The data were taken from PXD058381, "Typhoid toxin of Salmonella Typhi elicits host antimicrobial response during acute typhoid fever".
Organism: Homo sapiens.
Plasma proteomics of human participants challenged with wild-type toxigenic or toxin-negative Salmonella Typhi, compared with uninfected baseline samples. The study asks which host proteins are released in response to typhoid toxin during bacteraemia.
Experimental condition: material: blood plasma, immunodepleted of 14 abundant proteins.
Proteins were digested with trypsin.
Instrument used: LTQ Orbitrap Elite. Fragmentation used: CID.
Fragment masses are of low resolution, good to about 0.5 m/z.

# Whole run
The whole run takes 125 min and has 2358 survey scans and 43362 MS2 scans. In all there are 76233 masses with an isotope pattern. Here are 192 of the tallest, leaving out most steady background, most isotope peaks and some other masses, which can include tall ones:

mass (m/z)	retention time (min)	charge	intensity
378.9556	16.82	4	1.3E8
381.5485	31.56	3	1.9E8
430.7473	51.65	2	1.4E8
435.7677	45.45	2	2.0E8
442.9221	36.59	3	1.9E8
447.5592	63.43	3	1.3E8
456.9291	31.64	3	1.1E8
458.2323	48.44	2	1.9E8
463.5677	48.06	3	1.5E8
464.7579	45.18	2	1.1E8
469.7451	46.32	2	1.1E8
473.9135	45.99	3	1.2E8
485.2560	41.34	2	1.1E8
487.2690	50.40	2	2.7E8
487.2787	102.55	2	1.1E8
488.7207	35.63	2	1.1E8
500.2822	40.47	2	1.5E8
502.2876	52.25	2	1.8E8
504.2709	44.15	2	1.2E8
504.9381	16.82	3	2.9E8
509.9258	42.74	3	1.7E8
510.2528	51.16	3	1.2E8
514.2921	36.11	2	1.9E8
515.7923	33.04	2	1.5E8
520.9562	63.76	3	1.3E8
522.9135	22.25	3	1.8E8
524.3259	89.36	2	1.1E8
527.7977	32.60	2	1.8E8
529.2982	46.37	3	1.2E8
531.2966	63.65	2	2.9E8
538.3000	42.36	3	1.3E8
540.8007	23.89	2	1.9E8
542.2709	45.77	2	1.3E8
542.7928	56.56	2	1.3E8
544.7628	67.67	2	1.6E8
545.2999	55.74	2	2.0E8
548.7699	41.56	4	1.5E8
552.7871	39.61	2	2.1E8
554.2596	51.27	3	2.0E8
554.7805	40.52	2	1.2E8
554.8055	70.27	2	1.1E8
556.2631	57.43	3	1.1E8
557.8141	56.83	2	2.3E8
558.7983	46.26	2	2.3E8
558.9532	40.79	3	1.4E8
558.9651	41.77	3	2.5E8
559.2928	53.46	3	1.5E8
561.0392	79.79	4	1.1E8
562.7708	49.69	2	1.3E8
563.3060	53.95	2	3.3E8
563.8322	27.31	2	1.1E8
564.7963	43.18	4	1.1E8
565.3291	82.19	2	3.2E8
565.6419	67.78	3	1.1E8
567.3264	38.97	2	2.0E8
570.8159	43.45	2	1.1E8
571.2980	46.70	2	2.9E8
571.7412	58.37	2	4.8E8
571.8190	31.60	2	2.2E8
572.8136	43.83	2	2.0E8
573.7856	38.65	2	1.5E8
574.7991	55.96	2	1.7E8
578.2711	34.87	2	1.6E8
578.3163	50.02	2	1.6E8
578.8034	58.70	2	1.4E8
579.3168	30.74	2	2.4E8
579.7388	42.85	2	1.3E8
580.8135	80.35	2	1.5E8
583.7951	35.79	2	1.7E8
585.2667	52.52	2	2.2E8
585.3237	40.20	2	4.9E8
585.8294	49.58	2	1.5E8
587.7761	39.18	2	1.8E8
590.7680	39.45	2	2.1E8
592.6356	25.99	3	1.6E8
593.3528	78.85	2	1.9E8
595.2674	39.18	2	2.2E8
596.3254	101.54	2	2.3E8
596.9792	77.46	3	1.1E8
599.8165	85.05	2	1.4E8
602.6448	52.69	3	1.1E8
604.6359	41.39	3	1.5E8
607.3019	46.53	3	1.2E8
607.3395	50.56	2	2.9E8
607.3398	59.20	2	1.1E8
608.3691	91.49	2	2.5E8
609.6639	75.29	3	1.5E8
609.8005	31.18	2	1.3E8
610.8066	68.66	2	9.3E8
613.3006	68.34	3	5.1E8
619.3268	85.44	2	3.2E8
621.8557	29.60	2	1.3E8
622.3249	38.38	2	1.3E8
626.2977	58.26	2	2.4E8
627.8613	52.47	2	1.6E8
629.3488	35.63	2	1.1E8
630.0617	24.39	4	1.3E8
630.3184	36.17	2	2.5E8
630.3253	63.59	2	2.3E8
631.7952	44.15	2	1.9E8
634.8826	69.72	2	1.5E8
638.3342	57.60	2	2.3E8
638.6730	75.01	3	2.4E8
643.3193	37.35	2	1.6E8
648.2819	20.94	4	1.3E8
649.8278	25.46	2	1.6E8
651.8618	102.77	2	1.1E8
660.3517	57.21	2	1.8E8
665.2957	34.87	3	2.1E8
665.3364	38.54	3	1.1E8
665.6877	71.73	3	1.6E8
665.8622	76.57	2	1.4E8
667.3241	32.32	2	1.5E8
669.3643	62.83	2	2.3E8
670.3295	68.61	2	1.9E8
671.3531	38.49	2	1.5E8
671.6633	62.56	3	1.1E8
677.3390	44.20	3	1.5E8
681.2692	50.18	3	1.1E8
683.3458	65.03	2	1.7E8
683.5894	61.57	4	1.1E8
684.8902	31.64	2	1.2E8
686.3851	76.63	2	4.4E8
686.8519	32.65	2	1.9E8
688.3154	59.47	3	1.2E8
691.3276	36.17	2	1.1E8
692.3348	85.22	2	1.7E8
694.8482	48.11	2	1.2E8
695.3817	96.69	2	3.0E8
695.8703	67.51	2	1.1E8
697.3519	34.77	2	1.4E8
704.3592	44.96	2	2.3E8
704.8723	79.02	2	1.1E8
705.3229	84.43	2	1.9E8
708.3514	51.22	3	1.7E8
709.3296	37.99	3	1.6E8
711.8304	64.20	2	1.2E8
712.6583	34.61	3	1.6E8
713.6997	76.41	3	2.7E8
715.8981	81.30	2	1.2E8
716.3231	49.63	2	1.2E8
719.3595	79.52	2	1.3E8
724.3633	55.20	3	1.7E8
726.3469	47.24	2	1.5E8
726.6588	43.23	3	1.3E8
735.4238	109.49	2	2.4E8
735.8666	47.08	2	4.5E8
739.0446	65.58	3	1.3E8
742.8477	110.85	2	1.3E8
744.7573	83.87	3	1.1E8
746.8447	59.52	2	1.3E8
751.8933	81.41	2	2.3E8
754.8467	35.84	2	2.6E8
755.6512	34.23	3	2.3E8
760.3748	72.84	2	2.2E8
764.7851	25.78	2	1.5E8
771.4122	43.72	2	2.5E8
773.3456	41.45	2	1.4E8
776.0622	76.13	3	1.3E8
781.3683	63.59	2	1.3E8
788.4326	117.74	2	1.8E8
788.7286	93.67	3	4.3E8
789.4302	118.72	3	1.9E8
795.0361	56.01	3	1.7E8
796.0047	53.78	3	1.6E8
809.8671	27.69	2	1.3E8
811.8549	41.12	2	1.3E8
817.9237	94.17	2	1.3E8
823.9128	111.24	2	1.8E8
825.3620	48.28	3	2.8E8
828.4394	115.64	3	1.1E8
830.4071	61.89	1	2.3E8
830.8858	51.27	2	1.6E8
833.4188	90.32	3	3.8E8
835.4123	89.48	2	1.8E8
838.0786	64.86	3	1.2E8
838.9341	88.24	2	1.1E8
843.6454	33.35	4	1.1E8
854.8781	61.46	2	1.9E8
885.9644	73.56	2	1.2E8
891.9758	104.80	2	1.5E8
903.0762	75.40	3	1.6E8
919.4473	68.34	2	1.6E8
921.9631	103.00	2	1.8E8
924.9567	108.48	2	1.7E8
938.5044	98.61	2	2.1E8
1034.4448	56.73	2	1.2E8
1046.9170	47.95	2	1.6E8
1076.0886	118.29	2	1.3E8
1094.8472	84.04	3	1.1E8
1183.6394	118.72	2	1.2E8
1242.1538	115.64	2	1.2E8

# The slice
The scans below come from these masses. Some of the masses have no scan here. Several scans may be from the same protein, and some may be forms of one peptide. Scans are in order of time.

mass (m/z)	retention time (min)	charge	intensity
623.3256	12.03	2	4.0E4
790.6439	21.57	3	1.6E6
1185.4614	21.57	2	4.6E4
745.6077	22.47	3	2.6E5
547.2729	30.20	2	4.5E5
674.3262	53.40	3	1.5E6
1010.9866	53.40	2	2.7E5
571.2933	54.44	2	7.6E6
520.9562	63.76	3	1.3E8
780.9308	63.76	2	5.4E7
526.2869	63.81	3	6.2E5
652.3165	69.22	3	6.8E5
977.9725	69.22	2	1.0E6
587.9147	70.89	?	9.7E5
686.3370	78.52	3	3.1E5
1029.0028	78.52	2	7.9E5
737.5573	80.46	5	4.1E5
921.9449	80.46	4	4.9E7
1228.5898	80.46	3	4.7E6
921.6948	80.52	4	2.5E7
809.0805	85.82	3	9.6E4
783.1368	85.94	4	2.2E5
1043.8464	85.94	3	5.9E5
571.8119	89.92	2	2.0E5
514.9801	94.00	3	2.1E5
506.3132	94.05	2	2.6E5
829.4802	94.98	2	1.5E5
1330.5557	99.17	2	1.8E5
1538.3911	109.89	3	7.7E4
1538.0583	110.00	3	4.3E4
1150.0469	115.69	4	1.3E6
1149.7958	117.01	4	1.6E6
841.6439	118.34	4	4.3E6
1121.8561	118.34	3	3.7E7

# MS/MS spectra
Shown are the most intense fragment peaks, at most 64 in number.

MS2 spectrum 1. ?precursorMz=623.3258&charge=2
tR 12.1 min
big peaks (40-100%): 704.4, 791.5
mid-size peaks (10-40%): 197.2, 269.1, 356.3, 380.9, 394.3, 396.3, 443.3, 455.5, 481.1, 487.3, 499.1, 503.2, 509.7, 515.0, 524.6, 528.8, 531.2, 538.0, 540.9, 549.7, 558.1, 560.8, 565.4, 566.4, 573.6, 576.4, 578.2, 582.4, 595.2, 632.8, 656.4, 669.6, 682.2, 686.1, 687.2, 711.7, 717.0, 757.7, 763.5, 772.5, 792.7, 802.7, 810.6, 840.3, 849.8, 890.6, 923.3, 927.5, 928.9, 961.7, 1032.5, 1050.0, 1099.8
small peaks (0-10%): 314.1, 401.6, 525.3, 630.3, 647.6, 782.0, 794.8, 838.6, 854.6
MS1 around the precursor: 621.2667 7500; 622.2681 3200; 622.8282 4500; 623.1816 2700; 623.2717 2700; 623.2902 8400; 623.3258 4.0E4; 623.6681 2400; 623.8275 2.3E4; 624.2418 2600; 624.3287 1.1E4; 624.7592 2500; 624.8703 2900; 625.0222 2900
What each peak is: {"y7": 647.6, "y8": 704.4, "y9": 791.5, "y9++": 396.3, "y10": 890.6, "y11": 961.7, "y12": 1032.5, "b5": 356.3, "b6": 455.5, "b14": 1099.8}
Match: AAAAAVSGSAAAEAK
Confidence in the match: 99%

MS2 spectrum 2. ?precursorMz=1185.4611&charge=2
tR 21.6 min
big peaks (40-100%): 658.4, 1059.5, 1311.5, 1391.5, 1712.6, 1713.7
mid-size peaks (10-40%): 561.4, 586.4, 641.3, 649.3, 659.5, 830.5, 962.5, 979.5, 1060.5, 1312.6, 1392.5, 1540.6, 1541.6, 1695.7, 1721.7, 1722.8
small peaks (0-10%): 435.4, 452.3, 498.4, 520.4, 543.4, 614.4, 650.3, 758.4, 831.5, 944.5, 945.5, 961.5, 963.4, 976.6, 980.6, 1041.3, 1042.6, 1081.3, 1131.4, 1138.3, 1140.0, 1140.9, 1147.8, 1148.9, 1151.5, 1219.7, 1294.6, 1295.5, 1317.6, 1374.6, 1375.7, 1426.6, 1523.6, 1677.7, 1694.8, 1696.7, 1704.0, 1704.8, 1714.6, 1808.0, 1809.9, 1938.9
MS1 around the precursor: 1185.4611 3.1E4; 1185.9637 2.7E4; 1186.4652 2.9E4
What each peak is: {"y4": 520.4, "y5": 649.3, "y8": 979.5, "y10": 1151.5, "y11": 1311.5, "y12": 1426.6, "y13": 1540.6, "y15": 1712.6, "b4": 543.4, "b5": 658.4, "b7": 830.5, "b8": 944.5, "b9": 1059.5, "b10": 1219.7, "b12": 1391.5, "b15": 1721.7, "y8-NH3": 962.5, "y13-NH3": 1523.6, "b5-NH3": 641.3, "b9-NH3": 1042.6, "b12-NH3": 1374.6, "b15-NH3": 1704.8, "b17++ or y8-H2O": 961.5, "y5 13C": 650.3, "b5 13C": 659.5, "b7 13C": 831.5, "b8 13C": 945.5, "y8-NH3 13C": 963.4, "y8 13C": 980.6, "b9 13C": 1060.5, "y11 13C": 1312.6, "b12-NH3 13C": 1375.7, "b12 13C": 1392.5, "y13 13C": 1541.6, "y15 13C": 1713.7, "b15 13C": 1722.8}
Match: RLLC[Carbamidomethyl]N[Deamidated]GDNDC[Carbamidomethyl]GDQSDEANC[Carbamidomethyl]R
Confidence in the match: 99%

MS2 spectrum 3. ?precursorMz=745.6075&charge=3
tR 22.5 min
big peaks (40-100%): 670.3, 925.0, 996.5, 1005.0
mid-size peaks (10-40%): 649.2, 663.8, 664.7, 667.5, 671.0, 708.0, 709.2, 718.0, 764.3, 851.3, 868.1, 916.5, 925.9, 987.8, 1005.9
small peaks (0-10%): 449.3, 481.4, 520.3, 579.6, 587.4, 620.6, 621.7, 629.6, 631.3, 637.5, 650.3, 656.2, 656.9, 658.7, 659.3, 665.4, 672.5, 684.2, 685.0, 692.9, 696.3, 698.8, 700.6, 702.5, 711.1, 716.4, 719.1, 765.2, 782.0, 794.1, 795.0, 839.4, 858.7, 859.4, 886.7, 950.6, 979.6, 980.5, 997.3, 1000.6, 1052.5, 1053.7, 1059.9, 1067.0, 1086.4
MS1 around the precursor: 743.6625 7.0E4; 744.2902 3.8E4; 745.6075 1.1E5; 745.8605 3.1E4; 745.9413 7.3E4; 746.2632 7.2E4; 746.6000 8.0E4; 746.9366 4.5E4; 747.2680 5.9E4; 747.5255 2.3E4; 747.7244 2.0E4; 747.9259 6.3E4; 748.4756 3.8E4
What each peak is: {"y3": 449.3, "y4": 520.3, "y5": 649.2, "y6": 764.3, "y7": 851.3, "y10++": 587.4, "y11++": 667.5, "y14++": 839.4, "y15++": 868.1, "y16++": 925.0, "y17++": 1005.0, "b12++": 692.9, "b14++": 794.1, "y11-NH3++ or y11-H2O++": 658.7, "y5 13C": 650.3, "y6 13C": 765.2}
Match: LLC[Carbamidomethyl]NGDNDC[Carbamidomethyl]GDQSDEANC[Carbamidomethyl]R with a sodium ion in place of a proton (+21.982 Da) (unlocalised)
Confidence in the match: 90%

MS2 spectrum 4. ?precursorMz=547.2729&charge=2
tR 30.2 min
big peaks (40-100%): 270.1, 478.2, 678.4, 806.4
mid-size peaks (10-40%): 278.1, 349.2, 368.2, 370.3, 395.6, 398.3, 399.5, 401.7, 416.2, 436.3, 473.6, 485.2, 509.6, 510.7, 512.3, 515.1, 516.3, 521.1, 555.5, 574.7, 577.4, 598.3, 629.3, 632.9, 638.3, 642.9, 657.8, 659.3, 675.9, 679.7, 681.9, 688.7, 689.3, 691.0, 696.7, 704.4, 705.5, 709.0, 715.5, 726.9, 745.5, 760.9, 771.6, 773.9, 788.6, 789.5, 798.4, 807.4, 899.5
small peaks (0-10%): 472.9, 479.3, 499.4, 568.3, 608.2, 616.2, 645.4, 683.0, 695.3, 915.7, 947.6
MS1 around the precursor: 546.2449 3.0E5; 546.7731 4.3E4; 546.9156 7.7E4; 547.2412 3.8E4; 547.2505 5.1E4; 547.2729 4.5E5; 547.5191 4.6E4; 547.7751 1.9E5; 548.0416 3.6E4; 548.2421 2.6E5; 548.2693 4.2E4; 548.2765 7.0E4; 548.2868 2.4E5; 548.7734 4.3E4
What each peak is: {"y2": 278.1, "y3": 349.2, "y4": 478.2, "y5": 577.4, "y6": 678.4, "y7": 806.4, "b3": 416.2, "b2-H2O": 270.1, "b3-H2O": 398.3, "b5-H2O": 598.3, "b7-H2O": 798.4, "y4 13C": 479.3, "y7 13C": 807.4}
Match: [Formyl]-MKQTVEAMK
Confidence in the match: 85%

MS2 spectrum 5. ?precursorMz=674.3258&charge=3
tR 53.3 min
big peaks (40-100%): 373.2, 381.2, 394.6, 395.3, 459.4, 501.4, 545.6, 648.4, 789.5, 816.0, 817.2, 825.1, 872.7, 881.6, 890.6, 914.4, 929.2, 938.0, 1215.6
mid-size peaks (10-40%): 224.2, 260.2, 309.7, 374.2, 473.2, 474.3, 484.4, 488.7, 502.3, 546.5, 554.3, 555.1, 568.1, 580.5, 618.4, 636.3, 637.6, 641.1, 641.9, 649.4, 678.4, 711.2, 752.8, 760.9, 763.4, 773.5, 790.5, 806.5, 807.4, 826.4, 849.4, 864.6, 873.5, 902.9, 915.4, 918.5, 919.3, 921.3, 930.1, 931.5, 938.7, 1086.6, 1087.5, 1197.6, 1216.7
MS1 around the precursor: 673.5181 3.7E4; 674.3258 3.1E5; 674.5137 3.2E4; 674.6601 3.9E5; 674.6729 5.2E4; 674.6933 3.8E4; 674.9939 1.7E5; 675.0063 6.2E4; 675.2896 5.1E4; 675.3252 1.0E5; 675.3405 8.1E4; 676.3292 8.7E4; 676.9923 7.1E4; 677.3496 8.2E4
What each peak is: {"y2": 260.2, "y3": 373.2, "y4": 501.4, "y5": 648.4, "y6": 763.4, "y7": 914.4, "y9": 1086.6, "y10": 1215.6, "y14++": 826.4, "y15++": 890.6, "b5": 636.3, "b7": 806.5, "b10++": 554.3, "b13++": 760.9, "b14++": 825.1, "b15++": 881.6, "b16++": 938.0, "y4-NH3": 484.4, "b2-H2O": 224.2, "b5-H2O": 618.4, "b12-H2O++": 678.4, "y3 13C": 374.2, "y4 13C": 502.3, "y5 13C": 649.4, "y9 13C": 1087.5, "y10 13C": 1216.7}
Match: QLKEHAVEGDC[Trioxidation]DFQLLK
Confidence in the match: 90%

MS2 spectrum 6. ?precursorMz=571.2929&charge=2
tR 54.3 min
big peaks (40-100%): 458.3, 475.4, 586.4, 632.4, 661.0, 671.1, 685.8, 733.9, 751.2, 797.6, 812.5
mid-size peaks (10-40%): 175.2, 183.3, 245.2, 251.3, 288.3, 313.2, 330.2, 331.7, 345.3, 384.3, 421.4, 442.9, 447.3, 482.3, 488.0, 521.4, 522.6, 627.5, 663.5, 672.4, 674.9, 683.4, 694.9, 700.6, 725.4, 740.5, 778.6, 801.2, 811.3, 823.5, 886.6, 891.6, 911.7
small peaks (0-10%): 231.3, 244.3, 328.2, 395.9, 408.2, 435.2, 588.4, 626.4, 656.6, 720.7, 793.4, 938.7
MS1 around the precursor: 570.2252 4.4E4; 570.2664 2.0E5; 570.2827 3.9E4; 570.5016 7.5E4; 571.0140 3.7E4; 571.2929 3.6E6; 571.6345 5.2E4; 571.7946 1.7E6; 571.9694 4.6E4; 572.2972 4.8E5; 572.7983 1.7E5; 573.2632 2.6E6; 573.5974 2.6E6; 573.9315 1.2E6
What each peak is: {"y1": 175.2, "y2": 288.3, "y3": 345.3, "y4": 482.3, "y6": 683.4, "y7": 812.5, "y8": 911.7, "b2": 231.3, "b3": 330.2, "b7": 797.6, "y3-NH3": 328.2}
Match: VMVENSHGLR
Confidence in the match: 99%

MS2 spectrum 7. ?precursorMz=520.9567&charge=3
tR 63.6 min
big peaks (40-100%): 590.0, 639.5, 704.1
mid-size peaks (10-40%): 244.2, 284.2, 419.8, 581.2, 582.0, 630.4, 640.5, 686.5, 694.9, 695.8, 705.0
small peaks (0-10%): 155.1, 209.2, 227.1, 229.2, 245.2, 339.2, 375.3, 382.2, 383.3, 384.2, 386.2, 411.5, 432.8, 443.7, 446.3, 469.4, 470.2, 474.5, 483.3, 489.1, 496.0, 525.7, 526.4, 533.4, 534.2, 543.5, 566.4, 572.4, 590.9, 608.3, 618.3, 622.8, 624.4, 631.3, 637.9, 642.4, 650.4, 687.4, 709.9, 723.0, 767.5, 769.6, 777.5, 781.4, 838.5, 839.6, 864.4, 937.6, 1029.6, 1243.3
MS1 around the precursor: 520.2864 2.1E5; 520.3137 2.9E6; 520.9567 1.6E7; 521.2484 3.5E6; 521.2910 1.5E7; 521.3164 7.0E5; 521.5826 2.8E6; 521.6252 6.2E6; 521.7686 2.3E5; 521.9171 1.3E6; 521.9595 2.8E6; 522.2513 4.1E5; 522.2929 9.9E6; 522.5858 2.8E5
What each peak is: {"y3": 446.3, "y4": 543.5, "y5": 630.4, "y6": 767.5, "y6++": 384.2, "y7": 838.5, "y7++": 419.8, "y8": 937.6, "y8++": 469.4, "y9++": 525.7, "y10++": 590.0, "y11++": 639.5, "y12++": 704.1, "b2": 155.1, "b3": 284.2, "b4": 383.3, "b6": 624.4, "y12-H2O++": 694.9, "y13-H2O+++": 496.0, "a5": 483.3, "y10-H2O++ or y10-NH3++": 581.2, "y5 13C": 631.3, "y7 13C": 839.6}
Match: GPEVQLVAHSPWLK
Confidence in the match: 99%

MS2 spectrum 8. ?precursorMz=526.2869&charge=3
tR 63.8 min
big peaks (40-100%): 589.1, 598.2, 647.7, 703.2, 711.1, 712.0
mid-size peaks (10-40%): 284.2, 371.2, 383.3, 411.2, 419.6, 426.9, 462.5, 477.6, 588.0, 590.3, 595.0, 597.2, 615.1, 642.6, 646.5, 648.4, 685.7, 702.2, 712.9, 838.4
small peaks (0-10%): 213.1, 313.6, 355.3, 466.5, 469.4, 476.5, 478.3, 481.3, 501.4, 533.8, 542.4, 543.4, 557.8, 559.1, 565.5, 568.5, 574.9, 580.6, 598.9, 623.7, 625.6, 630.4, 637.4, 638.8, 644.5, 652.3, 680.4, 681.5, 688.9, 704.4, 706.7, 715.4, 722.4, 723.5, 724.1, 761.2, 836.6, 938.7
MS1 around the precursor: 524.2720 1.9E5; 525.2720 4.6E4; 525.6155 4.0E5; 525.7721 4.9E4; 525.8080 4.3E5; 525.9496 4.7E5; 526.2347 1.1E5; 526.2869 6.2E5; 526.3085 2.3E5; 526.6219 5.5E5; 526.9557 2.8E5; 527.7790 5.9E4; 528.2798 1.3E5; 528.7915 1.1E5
Compared with scan 7, this peptide measures about 15.99 Da heavier. Recurring here: scan 7's b3 and b4. Shifted by that mass, divided by the ion's charge: that scan's y3 to 462.5, y5 to 646.5, y8++ to 477.6, y9++ to 533.8, y10++ to 598.2.
What each peak is: {"y3": 462.5, "y5": 646.5, "y8++": 477.6, "y9++": 533.8, "y10++": 598.2, "y11++": 647.7, "y12++": 712.0, "b3": 284.2, "b4": 383.3, "b7": 723.5, "b9++": 466.5, "y4-NH3": 542.4, "y10-H2O++": 589.1, "y12-H2O++": 703.2, "a4": 355.3}
Match: GPEVQLVAHSPW[Oxidation]LK
Confidence in the match: 60%

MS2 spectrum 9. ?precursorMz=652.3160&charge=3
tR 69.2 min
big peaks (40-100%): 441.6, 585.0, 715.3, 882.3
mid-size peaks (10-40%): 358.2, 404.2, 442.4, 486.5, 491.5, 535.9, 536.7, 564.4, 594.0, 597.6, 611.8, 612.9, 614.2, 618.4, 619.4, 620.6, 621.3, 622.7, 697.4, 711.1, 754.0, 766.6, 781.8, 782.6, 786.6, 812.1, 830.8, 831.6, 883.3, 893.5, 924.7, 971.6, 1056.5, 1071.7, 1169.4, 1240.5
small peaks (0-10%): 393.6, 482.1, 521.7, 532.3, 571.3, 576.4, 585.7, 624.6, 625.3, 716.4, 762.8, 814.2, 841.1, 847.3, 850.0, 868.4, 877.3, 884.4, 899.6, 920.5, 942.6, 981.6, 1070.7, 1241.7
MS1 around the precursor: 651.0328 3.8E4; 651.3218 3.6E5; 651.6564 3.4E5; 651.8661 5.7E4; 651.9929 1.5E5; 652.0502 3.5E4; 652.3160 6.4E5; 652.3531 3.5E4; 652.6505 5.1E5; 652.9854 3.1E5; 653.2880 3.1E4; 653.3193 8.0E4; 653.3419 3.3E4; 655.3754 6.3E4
What each peak is: {"y6": 618.4, "y7": 715.3, "y7++": 358.2, "y8": 786.6, "y8++": 393.6, "y9": 899.6, "y15++": 841.1, "b5": 532.3, "b8": 893.5, "b9": 1056.5, "b10": 1169.4, "b10++": 585.0, "b11": 1240.5, "b11++": 620.6, "b15++": 812.1, "b16++": 847.3, "y7-H2O": 697.4, "b10-H2O++": 576.4, "b11-H2O++": 611.8, "y4 or b4": 404.2, "y7 13C": 716.4, "b11 13C": 1241.7}
Match: GC[Carbamidomethyl]GEQTM[Oxidation]IYLAPTLAASR
Confidence in the match: 90%

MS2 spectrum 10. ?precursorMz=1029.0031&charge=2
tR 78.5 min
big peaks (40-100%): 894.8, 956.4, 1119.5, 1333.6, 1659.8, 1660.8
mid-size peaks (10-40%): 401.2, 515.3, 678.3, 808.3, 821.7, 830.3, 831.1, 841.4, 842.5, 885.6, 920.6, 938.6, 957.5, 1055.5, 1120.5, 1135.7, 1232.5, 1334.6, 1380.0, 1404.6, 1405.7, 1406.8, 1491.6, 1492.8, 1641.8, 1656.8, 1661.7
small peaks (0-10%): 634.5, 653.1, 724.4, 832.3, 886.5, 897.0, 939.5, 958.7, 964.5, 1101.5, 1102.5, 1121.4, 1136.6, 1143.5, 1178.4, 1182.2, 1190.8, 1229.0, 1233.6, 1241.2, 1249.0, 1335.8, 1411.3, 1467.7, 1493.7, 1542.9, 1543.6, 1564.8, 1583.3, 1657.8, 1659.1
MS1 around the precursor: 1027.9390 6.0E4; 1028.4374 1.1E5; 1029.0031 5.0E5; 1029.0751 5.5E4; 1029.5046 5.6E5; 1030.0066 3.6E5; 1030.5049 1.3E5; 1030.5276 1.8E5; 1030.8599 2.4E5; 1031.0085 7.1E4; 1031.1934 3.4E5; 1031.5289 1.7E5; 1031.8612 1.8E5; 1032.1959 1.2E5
What each peak is: {"y3": 401.2, "y4": 515.3, "y5": 678.3, "y6": 841.4, "y7": 956.4, "y8": 1119.5, "y9": 1232.5, "y10": 1333.6, "y11": 1404.6, "y12": 1491.6, "y14": 1659.8, "y14++": 830.3, "y15++": 894.8, "b8": 724.4, "b10": 938.6, "b14": 1542.9, "b15": 1656.8, "y8-NH3": 1102.5, "y14-H2O": 1641.8, "y15-H2O++": 885.6, "b9-NH3": 808.3, "b10-H2O": 920.6, "y6 13C": 842.5, "b10 13C": 939.5, "y7 13C": 957.5, "y8 13C": 1120.5, "y9 13C": 1233.6, "y10 13C": 1334.6, "y11 13C": 1405.7, "y12 13C": 1492.8, "b15 13C": 1657.8, "y14 13C": 1660.8}
Match: GLVQPASATLYDYYNPER
Confidence in the match: 99%

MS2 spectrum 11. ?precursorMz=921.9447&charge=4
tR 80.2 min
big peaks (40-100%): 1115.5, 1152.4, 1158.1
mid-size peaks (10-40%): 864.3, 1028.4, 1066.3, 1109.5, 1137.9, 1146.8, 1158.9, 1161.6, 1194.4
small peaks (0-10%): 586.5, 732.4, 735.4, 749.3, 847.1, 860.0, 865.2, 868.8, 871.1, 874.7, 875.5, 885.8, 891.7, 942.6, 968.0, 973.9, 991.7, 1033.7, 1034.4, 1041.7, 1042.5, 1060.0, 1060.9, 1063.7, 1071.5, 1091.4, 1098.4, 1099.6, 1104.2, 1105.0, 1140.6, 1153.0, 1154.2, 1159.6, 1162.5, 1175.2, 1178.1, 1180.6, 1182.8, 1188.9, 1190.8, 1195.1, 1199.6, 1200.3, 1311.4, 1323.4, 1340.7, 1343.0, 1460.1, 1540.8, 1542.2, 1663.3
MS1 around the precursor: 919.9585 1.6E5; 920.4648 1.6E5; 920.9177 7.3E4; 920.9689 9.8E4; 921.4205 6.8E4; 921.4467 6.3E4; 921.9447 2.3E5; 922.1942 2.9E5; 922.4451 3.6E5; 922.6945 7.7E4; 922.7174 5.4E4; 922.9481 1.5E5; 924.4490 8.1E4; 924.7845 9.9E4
What each peak is: {"y6": 586.5, "y11": 1063.7, "y13": 1340.7, "y19++": 1041.7, "y29+++": 1066.3, "b22+++": 874.7, "b6-NH3": 749.3}
Match: NVQFNYPHTSVTDVTQNNFHNYFGGSEIVVAGK picked at isotope +1
Confidence in the match: 45%
Other contenders: NVQFNYPHTSVTDVTQN[Deamidated]NFHNYFGGSEIVVAGK 25%; NVQFNYPHTSVTDVTQNN[Deamidated]FHNYFGGSEIVVAGK 10%; NVQFNYPHTSVTDVTQ[Deamidated]NNFHNYFGGSEIVVAGK 5%

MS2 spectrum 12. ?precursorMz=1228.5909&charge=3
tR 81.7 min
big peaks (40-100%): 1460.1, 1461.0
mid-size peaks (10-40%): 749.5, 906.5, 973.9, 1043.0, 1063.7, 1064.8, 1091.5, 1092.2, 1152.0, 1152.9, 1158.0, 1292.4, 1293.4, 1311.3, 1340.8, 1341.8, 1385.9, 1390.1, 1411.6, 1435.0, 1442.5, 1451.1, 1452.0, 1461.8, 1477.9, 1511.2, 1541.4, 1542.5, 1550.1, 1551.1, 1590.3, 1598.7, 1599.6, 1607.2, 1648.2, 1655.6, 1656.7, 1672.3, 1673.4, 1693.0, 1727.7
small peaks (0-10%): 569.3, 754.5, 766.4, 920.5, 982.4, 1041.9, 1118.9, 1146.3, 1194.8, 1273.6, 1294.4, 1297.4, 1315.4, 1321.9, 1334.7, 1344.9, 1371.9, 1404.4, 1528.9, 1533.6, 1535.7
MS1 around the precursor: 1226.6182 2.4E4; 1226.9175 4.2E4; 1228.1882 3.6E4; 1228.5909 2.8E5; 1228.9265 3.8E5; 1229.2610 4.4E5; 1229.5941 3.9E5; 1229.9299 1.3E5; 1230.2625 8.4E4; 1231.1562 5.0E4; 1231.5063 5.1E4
What each peak is: {"y11": 1063.7, "y13": 1340.8, "y14": 1477.9, "y19++": 1041.9, "y20++": 1091.5, "y24++": 1292.4, "y26++": 1411.6, "y27++": 1460.1, "y28++": 1541.4, "y29++": 1598.7, "y30++": 1672.3, "b6": 766.4, "b22++": 1311.3, "b27++": 1550.1, "b29++": 1655.6, "y6-NH3": 569.3, "b24-H2O++": 1404.4, "b17++ or y27+++": 973.9, "y13 13C": 1341.8}
Match: NVQFNYPHTSVTDVTQNNFHNYFGGSEIVVAGK
Confidence in the match: 90%

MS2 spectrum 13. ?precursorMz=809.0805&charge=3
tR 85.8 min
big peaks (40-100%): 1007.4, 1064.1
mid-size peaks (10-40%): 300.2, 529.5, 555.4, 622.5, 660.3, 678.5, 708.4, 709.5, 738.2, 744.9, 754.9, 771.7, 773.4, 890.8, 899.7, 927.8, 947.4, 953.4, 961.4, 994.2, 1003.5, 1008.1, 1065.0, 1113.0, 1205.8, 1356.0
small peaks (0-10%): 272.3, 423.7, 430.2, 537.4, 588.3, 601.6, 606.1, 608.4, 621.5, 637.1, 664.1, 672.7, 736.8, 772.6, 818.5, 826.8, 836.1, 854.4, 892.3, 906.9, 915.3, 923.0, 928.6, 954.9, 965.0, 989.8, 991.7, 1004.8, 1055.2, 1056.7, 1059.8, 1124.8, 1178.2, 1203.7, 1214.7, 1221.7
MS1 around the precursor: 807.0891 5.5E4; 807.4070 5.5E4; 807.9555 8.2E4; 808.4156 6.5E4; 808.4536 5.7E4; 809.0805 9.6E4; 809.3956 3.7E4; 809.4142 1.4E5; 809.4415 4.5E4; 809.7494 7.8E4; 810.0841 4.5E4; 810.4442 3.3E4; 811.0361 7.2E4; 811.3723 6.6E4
What each peak is: {"y5": 621.5, "y6": 708.4, "y12++": 678.5, "y14++": 771.7, "y16++": 899.7, "y18++": 1007.4, "b2": 300.2, "b11": 1214.7, "b10-H2O++": 555.4, "a2": 272.3}
Match: WLLSQQQADGSFQDLSPVIHR
Confidence in the match: 90%

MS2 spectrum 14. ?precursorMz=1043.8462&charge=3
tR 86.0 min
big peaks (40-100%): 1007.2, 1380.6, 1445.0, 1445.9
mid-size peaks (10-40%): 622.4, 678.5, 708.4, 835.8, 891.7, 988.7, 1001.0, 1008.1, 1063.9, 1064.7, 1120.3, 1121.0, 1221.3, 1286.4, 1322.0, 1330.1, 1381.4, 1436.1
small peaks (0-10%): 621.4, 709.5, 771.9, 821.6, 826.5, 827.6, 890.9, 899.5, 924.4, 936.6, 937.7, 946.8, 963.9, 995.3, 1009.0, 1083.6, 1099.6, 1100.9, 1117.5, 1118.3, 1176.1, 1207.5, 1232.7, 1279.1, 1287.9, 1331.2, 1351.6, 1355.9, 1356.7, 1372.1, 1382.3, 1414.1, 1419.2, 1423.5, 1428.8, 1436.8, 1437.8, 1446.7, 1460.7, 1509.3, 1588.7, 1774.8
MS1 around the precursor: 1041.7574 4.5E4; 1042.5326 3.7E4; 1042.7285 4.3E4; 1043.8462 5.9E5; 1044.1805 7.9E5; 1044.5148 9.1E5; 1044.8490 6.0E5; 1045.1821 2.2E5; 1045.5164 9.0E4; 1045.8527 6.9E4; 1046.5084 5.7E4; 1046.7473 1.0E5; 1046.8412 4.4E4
Compared with scan 13, the neutral mass is about 704.30 Da heavier. Recurring here: scan 13's y5, y6, y12++, y14++, y16++ and y18++.
What each peak is: {"y5": 621.4, "y6": 708.4, "y7": 821.6, "y8": 936.6, "y12": 1355.9, "y12++": 678.5, "y14++": 771.9, "y15++": 835.8, "y16++": 899.5, "y18++": 1007.2, "y19++": 1063.9, "y20++": 1120.3, "y22++": 1286.4, "y23++": 1330.1, "y24++": 1380.6, "y25++": 1445.0, "b9": 1117.5, "b12": 1460.7, "b13": 1588.7, "b15": 1774.8, "y15-H2O++": 826.5, "b9-H2O": 1099.6, "y6 13C": 709.5}
Match: LQETSNW[Dioxidation]LLSQQQADGSFQDLSPVIHR
Confidence in the match: 85%

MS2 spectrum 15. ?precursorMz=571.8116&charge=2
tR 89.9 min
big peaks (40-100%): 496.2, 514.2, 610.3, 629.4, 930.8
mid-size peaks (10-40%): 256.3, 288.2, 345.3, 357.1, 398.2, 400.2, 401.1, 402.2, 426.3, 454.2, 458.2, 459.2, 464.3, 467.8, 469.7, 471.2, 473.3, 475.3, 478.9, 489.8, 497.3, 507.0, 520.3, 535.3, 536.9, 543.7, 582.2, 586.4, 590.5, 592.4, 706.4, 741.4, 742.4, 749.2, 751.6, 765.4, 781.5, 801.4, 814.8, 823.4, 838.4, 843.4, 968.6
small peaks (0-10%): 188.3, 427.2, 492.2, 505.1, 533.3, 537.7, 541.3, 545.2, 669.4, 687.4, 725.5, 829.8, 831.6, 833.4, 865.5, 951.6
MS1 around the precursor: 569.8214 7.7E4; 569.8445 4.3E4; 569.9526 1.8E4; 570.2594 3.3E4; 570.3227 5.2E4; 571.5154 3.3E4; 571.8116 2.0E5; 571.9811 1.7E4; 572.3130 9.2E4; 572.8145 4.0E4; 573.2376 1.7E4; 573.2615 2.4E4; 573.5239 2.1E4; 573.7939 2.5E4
What each peak is: {"y2": 288.2, "y3": 402.2, "y5": 629.4, "y7": 843.4, "b4": 401.1, "b5": 514.2, "b7": 741.4, "b9": 968.6, "b5-H2O": 496.2, "b6-H2O": 610.3, "b8-NH3": 838.4}
Match: [Formyl]-VGDTLNLNLR
Confidence in the match: 90%

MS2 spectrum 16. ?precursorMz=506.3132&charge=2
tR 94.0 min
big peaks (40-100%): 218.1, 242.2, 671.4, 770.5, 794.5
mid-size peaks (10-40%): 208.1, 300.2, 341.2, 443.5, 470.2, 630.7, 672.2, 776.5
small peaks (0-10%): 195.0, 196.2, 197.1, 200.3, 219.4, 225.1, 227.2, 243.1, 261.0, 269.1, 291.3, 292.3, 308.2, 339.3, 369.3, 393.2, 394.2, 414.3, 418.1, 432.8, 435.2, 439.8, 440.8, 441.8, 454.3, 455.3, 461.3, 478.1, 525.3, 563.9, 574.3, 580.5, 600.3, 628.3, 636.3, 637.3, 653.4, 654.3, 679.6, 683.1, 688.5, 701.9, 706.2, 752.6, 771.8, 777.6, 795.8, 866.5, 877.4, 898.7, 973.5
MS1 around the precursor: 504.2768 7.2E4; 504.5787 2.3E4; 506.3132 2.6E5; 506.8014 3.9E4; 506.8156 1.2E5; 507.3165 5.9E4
What each peak is: {"y2": 218.1, "y4": 461.3, "y5": 574.3, "y6": 671.4, "y7": 770.5, "y8": 898.7, "b2": 242.2, "b3": 341.2, "b6": 679.6, "b7": 794.5, "y6-H2O": 653.4, "b2-NH3": 225.1, "b7-H2O": 776.5, "y6 13C": 672.2, "b7-H2O 13C": 777.6}
Match: LQVPLKDAK
Confidence in the match: 99%

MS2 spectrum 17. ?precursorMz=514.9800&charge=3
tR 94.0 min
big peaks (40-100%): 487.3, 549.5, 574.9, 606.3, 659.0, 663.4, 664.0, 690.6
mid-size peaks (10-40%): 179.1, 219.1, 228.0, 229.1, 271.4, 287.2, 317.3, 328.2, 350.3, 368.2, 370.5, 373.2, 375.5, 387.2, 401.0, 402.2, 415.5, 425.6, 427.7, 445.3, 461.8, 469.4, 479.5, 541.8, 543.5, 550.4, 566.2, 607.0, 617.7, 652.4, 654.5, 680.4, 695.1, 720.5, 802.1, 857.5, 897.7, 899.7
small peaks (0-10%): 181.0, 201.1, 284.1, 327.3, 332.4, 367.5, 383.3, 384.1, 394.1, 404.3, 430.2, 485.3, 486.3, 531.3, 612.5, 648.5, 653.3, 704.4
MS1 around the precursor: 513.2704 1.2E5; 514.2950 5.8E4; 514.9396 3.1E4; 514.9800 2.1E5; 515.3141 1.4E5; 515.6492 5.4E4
What each peak is: {"b2": 219.1, "b4": 445.3, "b9++": 485.3, "y11++ or b11++": 606.3, "b12++ or y12++": 663.4}
Match: FALLSLQVPLKDAK
Confidence in the match: 99%

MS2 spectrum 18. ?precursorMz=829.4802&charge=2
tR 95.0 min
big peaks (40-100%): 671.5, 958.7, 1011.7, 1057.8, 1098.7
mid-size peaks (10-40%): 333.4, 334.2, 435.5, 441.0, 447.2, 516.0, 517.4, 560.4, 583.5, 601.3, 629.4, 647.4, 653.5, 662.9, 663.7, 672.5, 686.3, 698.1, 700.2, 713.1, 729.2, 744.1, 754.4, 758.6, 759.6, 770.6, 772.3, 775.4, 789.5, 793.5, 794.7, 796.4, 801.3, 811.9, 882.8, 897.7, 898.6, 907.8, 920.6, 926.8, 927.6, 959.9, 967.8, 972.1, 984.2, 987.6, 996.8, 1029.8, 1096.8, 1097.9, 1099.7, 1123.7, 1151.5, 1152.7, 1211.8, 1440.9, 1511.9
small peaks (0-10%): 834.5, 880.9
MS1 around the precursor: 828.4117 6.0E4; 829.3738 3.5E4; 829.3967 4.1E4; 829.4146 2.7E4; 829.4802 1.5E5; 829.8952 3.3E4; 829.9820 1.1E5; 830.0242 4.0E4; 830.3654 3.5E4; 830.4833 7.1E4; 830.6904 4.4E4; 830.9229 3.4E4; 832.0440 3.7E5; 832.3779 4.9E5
Against scan 16, the neutral mass is about 646.33 Da heavier. Recurring here: that scan's y6, y7 and y8. Moved by the same mass: scan 16's b3 to 987.6 (b9 here), b7 to 1440.9 (b13 here).
What each peak is: {"y3": 333.4, "y6": 671.5, "y7": 770.6, "y8": 898.6, "y9": 1011.7, "y10": 1098.7, "y11": 1211.8, "b3": 334.2, "b4": 447.2, "b5": 560.4, "b6": 647.4, "b9": 987.6, "b13": 1440.9, "b14": 1511.9, "b6-H2O": 629.4, "y6 13C": 672.5, "y10 13C": 1099.7}
Match: DFALLSLQVPLKDAK
Confidence in the match: 99%

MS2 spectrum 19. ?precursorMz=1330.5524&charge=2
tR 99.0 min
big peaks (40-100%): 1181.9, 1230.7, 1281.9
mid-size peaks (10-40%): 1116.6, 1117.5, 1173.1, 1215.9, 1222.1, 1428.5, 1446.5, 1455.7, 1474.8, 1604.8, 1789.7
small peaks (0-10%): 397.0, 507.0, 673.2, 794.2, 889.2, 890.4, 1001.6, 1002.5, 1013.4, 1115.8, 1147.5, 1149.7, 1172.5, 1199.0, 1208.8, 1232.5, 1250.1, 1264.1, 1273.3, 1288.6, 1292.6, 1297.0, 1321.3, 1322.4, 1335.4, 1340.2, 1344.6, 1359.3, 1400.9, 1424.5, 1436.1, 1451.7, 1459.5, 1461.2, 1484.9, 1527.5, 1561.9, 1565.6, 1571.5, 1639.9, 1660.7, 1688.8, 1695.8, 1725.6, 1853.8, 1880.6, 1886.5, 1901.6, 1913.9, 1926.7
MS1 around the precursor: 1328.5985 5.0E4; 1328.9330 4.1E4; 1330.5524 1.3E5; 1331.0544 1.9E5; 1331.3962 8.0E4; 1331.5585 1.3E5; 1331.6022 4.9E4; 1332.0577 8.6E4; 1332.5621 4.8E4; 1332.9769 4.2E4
What each peak is: {"y3": 397.0, "y8": 1001.6, "y9": 1116.6, "y10": 1215.9, "y11": 1344.6, "y13": 1604.8, "y20++": 1230.7, "y12-H2O": 1455.7, "y19-H2O++": 1173.1, "b12-NH3": 1428.5, "b13-H3PO4": 1446.5, "y19++ or y20-H3PO4++": 1181.9, "p-H3PO4++": 1281.9, "p-H2O++": 1321.3, "y8 13C": 1002.5}
Match: SLPGES[Phospho]EEM[Oxidation]MEEVDQVTLYSYK
Confidence in the match: 45%
Other contenders: SLP[Oxidation]GES[Phospho]EEMMEEVDQVTLYSYK 30%; S[Phospho]LPGESEEM[Oxidation]MEEVDQVTLYSYK 10%; SLPGES[Phospho]EEMM[Oxidation]EEVDQVTLYSYK 5%

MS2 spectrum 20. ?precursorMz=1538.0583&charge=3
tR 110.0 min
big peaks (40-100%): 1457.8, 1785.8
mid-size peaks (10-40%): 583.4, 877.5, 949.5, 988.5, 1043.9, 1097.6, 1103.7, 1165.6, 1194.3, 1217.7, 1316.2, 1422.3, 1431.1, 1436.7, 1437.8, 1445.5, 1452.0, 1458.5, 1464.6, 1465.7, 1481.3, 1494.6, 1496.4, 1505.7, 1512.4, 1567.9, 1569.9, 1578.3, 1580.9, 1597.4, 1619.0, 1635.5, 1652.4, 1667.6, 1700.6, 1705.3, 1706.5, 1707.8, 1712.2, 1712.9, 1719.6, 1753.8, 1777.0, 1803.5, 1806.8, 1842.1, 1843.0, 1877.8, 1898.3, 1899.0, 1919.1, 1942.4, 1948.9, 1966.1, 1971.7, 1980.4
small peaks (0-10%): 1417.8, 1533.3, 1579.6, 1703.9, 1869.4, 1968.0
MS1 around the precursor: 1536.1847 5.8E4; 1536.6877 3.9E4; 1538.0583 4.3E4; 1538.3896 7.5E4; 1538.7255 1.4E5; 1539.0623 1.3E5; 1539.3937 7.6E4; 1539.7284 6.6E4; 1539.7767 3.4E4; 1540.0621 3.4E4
What each peak is: {"y7": 877.5, "y12": 1464.6, "y13": 1579.6, "y18++": 1097.6, "y30++": 1712.2, "y31++": 1785.8, "y32++": 1842.1, "y33++": 1898.3, "y34++": 1980.4, "y25-H2O++": 1496.4, "y38+++ or b13-H2O": 1457.8}
Match: LEPGKEYLIM[Oxidation]GLDGATYDLEGHPQYLLDSNSWIEEMPSER
Confidence in the match: 90%

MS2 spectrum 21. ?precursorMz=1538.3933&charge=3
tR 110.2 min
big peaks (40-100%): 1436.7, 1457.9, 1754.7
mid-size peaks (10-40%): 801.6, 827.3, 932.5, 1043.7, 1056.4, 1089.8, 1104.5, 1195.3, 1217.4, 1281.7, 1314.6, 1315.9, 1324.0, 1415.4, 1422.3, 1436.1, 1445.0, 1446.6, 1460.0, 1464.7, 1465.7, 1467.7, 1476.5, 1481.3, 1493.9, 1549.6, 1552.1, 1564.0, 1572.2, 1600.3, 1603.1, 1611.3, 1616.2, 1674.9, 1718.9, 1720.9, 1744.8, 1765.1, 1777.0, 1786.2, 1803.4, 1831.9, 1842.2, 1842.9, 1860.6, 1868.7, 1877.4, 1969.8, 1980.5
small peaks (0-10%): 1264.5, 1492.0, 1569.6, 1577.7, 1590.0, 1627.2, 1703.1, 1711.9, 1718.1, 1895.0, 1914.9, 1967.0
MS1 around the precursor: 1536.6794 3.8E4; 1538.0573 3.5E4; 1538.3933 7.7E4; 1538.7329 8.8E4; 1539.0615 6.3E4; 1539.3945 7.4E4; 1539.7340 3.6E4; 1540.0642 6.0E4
What each peak is: {"y16": 1969.8, "y20++": 1195.3, "y28++": 1627.2, "y31++": 1786.2, "y32++": 1842.2, "y34++": 1980.5, "y38+++": 1457.9, "b9": 1043.7, "b33++": 1868.7, "b32-H2O++": 1803.4}
Match: LEPGKEYLIM[Oxidation]GLDGATYDLEGHPQYLLDSN[Deamidated]SWIEEMPSER
Confidence in the match: 20%
Other contenders: LEPGKEYLIM[Oxidation]GLDGATYDLEGHPQYLLDSNSWIEEMPSER picked at isotope +1 5%

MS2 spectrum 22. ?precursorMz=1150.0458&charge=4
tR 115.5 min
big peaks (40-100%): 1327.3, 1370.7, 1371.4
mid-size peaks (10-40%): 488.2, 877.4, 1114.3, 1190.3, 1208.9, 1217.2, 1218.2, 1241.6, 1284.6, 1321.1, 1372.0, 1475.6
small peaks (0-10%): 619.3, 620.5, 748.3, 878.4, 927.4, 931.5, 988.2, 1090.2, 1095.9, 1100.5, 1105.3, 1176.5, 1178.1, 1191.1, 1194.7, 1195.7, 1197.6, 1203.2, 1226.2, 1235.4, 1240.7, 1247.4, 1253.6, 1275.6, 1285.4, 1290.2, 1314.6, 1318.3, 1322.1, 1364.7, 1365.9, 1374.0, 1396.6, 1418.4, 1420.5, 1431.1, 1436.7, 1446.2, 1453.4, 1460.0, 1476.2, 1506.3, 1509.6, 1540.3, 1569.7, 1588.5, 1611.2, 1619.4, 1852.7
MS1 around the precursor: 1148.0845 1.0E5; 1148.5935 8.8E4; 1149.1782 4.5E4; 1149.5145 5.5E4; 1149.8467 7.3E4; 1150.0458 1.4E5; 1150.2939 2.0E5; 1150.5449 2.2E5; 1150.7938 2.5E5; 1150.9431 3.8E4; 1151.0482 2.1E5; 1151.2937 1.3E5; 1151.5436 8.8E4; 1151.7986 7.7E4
What each peak is: {"y4": 488.2, "y5": 619.3, "y6": 748.3, "y7": 877.4, "y9": 1176.5, "y20++": 1194.7, "b20++": 1105.3, "b24++": 1314.6, "b27++": 1509.6, "b32+++": 1203.2, "b33+++": 1240.7, "b36+++": 1370.7, "b23-H2O++": 1241.6, "y32-H2O+++ or y32-NH3+++": 1217.2, "y7 13C": 878.4}
Match: LEPGKEYLIMGLDGATYDLEGHPQYLLDSNSWIEEMPSER picked at isotope +1
Confidence in the match: 75%

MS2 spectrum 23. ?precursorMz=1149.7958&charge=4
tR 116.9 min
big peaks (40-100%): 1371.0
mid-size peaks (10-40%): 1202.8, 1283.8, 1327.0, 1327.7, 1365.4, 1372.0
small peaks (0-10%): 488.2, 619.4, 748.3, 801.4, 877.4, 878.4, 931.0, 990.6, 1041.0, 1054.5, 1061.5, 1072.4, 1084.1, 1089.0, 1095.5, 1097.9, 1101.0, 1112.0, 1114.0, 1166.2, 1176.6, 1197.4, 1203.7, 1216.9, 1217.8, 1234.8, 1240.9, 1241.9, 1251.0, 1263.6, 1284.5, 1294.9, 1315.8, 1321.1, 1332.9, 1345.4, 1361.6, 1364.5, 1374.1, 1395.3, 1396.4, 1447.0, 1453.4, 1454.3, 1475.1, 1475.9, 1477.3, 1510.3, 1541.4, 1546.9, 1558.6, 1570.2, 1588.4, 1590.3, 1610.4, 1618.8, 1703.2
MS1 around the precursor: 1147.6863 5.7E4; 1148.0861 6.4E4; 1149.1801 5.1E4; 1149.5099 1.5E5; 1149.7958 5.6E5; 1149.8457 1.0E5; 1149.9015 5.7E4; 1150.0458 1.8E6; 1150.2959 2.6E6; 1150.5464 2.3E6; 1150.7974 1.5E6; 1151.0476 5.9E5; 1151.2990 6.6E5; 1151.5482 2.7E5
What each peak is: {"y4": 488.2, "y5": 619.4, "y6": 748.3, "y7": 877.4, "y8": 990.6, "y9": 1176.6, "y10": 1263.6, "y22++": 1315.8, "b25++": 1396.4, "b29++": 1610.4, "b34+++": 1283.8, "b35+++": 1327.0, "b12-NH3": 1327.7, "y7 13C": 878.4}
Match: LEPGKEYLIMGLDGATYDLEGHPQYLLDSNSWIEEMPSER
Confidence in the match: 90%

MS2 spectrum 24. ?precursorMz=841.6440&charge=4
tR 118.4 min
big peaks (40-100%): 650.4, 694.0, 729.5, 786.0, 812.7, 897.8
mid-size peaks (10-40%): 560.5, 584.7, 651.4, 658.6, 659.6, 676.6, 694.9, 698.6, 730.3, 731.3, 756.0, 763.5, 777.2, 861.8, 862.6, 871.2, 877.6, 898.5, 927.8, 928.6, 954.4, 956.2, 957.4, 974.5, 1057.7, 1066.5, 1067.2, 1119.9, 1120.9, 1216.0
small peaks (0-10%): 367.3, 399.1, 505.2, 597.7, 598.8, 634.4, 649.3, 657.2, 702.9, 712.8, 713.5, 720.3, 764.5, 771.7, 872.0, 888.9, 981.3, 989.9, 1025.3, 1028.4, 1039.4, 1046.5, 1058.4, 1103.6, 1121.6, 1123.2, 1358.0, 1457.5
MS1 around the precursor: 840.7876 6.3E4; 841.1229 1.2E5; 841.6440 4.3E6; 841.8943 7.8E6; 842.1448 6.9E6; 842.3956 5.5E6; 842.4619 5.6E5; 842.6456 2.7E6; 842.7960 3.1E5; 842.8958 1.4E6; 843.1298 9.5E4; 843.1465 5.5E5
What each peak is: {"y3": 367.3, "y5": 650.4, "y6": 763.5, "y7": 877.6, "y9++": 560.5, "y11++": 698.6, "y12++": 756.0, "y13++": 812.7, "y15++": 897.8, "y16++": 954.4, "y17++": 989.9, "y18++": 1025.3, "b6": 730.3, "b8": 956.2, "b12++": 694.0, "b13": 1457.5, "b13++": 729.5, "b14++": 786.0, "b16++": 871.2, "b17++": 927.8, "b19++": 1066.5, "b20++": 1123.2, "b24++": 1358.0, "b9-H2O": 1039.4, "b19-H2O++ or b9": 1057.7, "y5 13C": 651.4, "b6 13C": 731.3, "b8 13C": 957.4}
Match: QPNC[Carbamidomethyl]DDPETEEAALVAIDYINQNLPWGYK
Confidence in the match: 99%

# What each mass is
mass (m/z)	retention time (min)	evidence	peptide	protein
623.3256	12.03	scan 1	AAAAAVSGSAAAEAK	ATRN
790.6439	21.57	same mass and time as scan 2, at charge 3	RLLC[Carbamidomethyl]N[Deamidated]GDNDC[Carbamidomethyl]GDQSDEANC[Carbamidomethyl]R	C8B
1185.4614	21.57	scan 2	RLLC[Carbamidomethyl]N[Deamidated]GDNDC[Carbamidomethyl]GDQSDEANC[Carbamidomethyl]R	C8B
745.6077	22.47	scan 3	LLC[Carbamidomethyl]NGDNDC[Carbamidomethyl]GDQSDEANC[Carbamidomethyl]R with a sodium ion in place of a proton (+21.982 Da); the site is not settled	C8B
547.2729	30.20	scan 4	[Formyl]-MKQTVEAMK	ITIH2
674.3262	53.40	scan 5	QLKEHAVEGDC[Trioxidation]DFQLLK	AHSG
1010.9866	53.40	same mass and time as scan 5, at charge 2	QLKEHAVEGDC[Trioxidation]DFQLLK	AHSG
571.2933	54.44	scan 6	VMVENSHGLR	C4B (or a close relative)
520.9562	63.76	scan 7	GPEVQLVAHSPWLK	C4B (or a close relative)
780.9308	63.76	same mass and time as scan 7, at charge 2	GPEVQLVAHSPWLK	C4B (or a close relative)
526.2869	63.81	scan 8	GPEVQLVAHSPW[Oxidation]LK (uncertain)	C4B (or a close relative), if the peptide is right
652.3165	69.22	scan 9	GC[Carbamidomethyl]GEQTM[Oxidation]IYLAPTLAASR	C4B (or a close relative)
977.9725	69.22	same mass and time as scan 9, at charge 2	GC[Carbamidomethyl]GEQTM[Oxidation]IYLAPTLAASR	C4B (or a close relative)
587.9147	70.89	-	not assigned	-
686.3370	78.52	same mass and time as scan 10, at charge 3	GLVQPASATLYDYYNPER	C4B (or a close relative)
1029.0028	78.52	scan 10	GLVQPASATLYDYYNPER	C4B (or a close relative)
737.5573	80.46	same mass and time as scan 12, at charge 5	NVQFNYPHTSVTDVTQNNFHNYFGGSEIVVAGK	ITIH2
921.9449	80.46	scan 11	NVQFNYPHTSVTDVTQNNFHNYFGGSEIVVAGK picked at isotope +1 (modification uncertain)	ITIH2
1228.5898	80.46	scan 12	NVQFNYPHTSVTDVTQNNFHNYFGGSEIVVAGK	ITIH2
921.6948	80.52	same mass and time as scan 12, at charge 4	NVQFNYPHTSVTDVTQNNFHNYFGGSEIVVAGK	ITIH2
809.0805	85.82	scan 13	WLLSQQQADGSFQDLSPVIHR	C4B
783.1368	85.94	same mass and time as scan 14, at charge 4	LQETSNW[Dioxidation]LLSQQQADGSFQDLSPVIHR	C4B
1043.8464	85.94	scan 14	LQETSNW[Dioxidation]LLSQQQADGSFQDLSPVIHR	C4B
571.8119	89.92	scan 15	[Formyl]-VGDTLNLNLR	C4B (or a close relative)
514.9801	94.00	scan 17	FALLSLQVPLKDAK	C4B (or a close relative)
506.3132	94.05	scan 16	LQVPLKDAK	C4B (or a close relative)
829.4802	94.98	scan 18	DFALLSLQVPLKDAK	C4B (or a close relative)
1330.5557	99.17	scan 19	SLPGES[Phospho]EEM[Oxidation]MEEVDQVTLYSYK (site uncertain)	ITIH2
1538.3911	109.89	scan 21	LEPGKEYLIM[Oxidation]GLDGATYDLEGHPQYLLDSN[Deamidated]SWIEEMPSER (only a guess)	C4B (or a close relative), if the peptide is right
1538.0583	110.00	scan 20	LEPGKEYLIM[Oxidation]GLDGATYDLEGHPQYLLDSNSWIEEMPSER	C4B (or a close relative)
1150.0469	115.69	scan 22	LEPGKEYLIMGLDGATYDLEGHPQYLLDSNSWIEEMPSER picked at isotope +1 (uncertain)	C4B (or a close relative), if the peptide is right
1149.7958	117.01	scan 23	LEPGKEYLIMGLDGATYDLEGHPQYLLDSNSWIEEMPSER	C4B (or a close relative)
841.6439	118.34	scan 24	QPNC[Carbamidomethyl]DDPETEEAALVAIDYINQNLPWGYK	AHSG
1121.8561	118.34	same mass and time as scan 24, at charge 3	QPNC[Carbamidomethyl]DDPETEEAALVAIDYINQNLPWGYK	AHSG

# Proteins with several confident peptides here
- Scans 2 and 3: 2 peptides of Complement component C8 beta chain (C8B, P07358). These scans cover residues 137-156 of its 591 residues.
- Scans 4, 11, 12 and 19: 3 peptides of Inter-alpha-trypsin inhibitor heavy chain H2 (ITIH2, P19823). These scans cover residues 55-76, 326-334 and 500-532 of its 946 residues.
- Scans 5 and 24: 2 peptides of Alpha-2-HS-glycoprotein (AHSG, P02765). These scans cover residues 29-57 and 104-120 of its 367 residues.
- Scans 6, 7, 9, 10, 13, 14, 15, 16, 17, 18, 20 and 23: 11 peptides of Complement C4-B (C4B, P0C0L5). These scans cover residues 81-95, 105-118, 176-185, 485-494, 1009-1026, 1100-1126, 1547-1564 and 1677-1716 of its 1744 residues. 9 of the peptides could also come from a close relative. Scans 8, 21 and 22 may belong here too.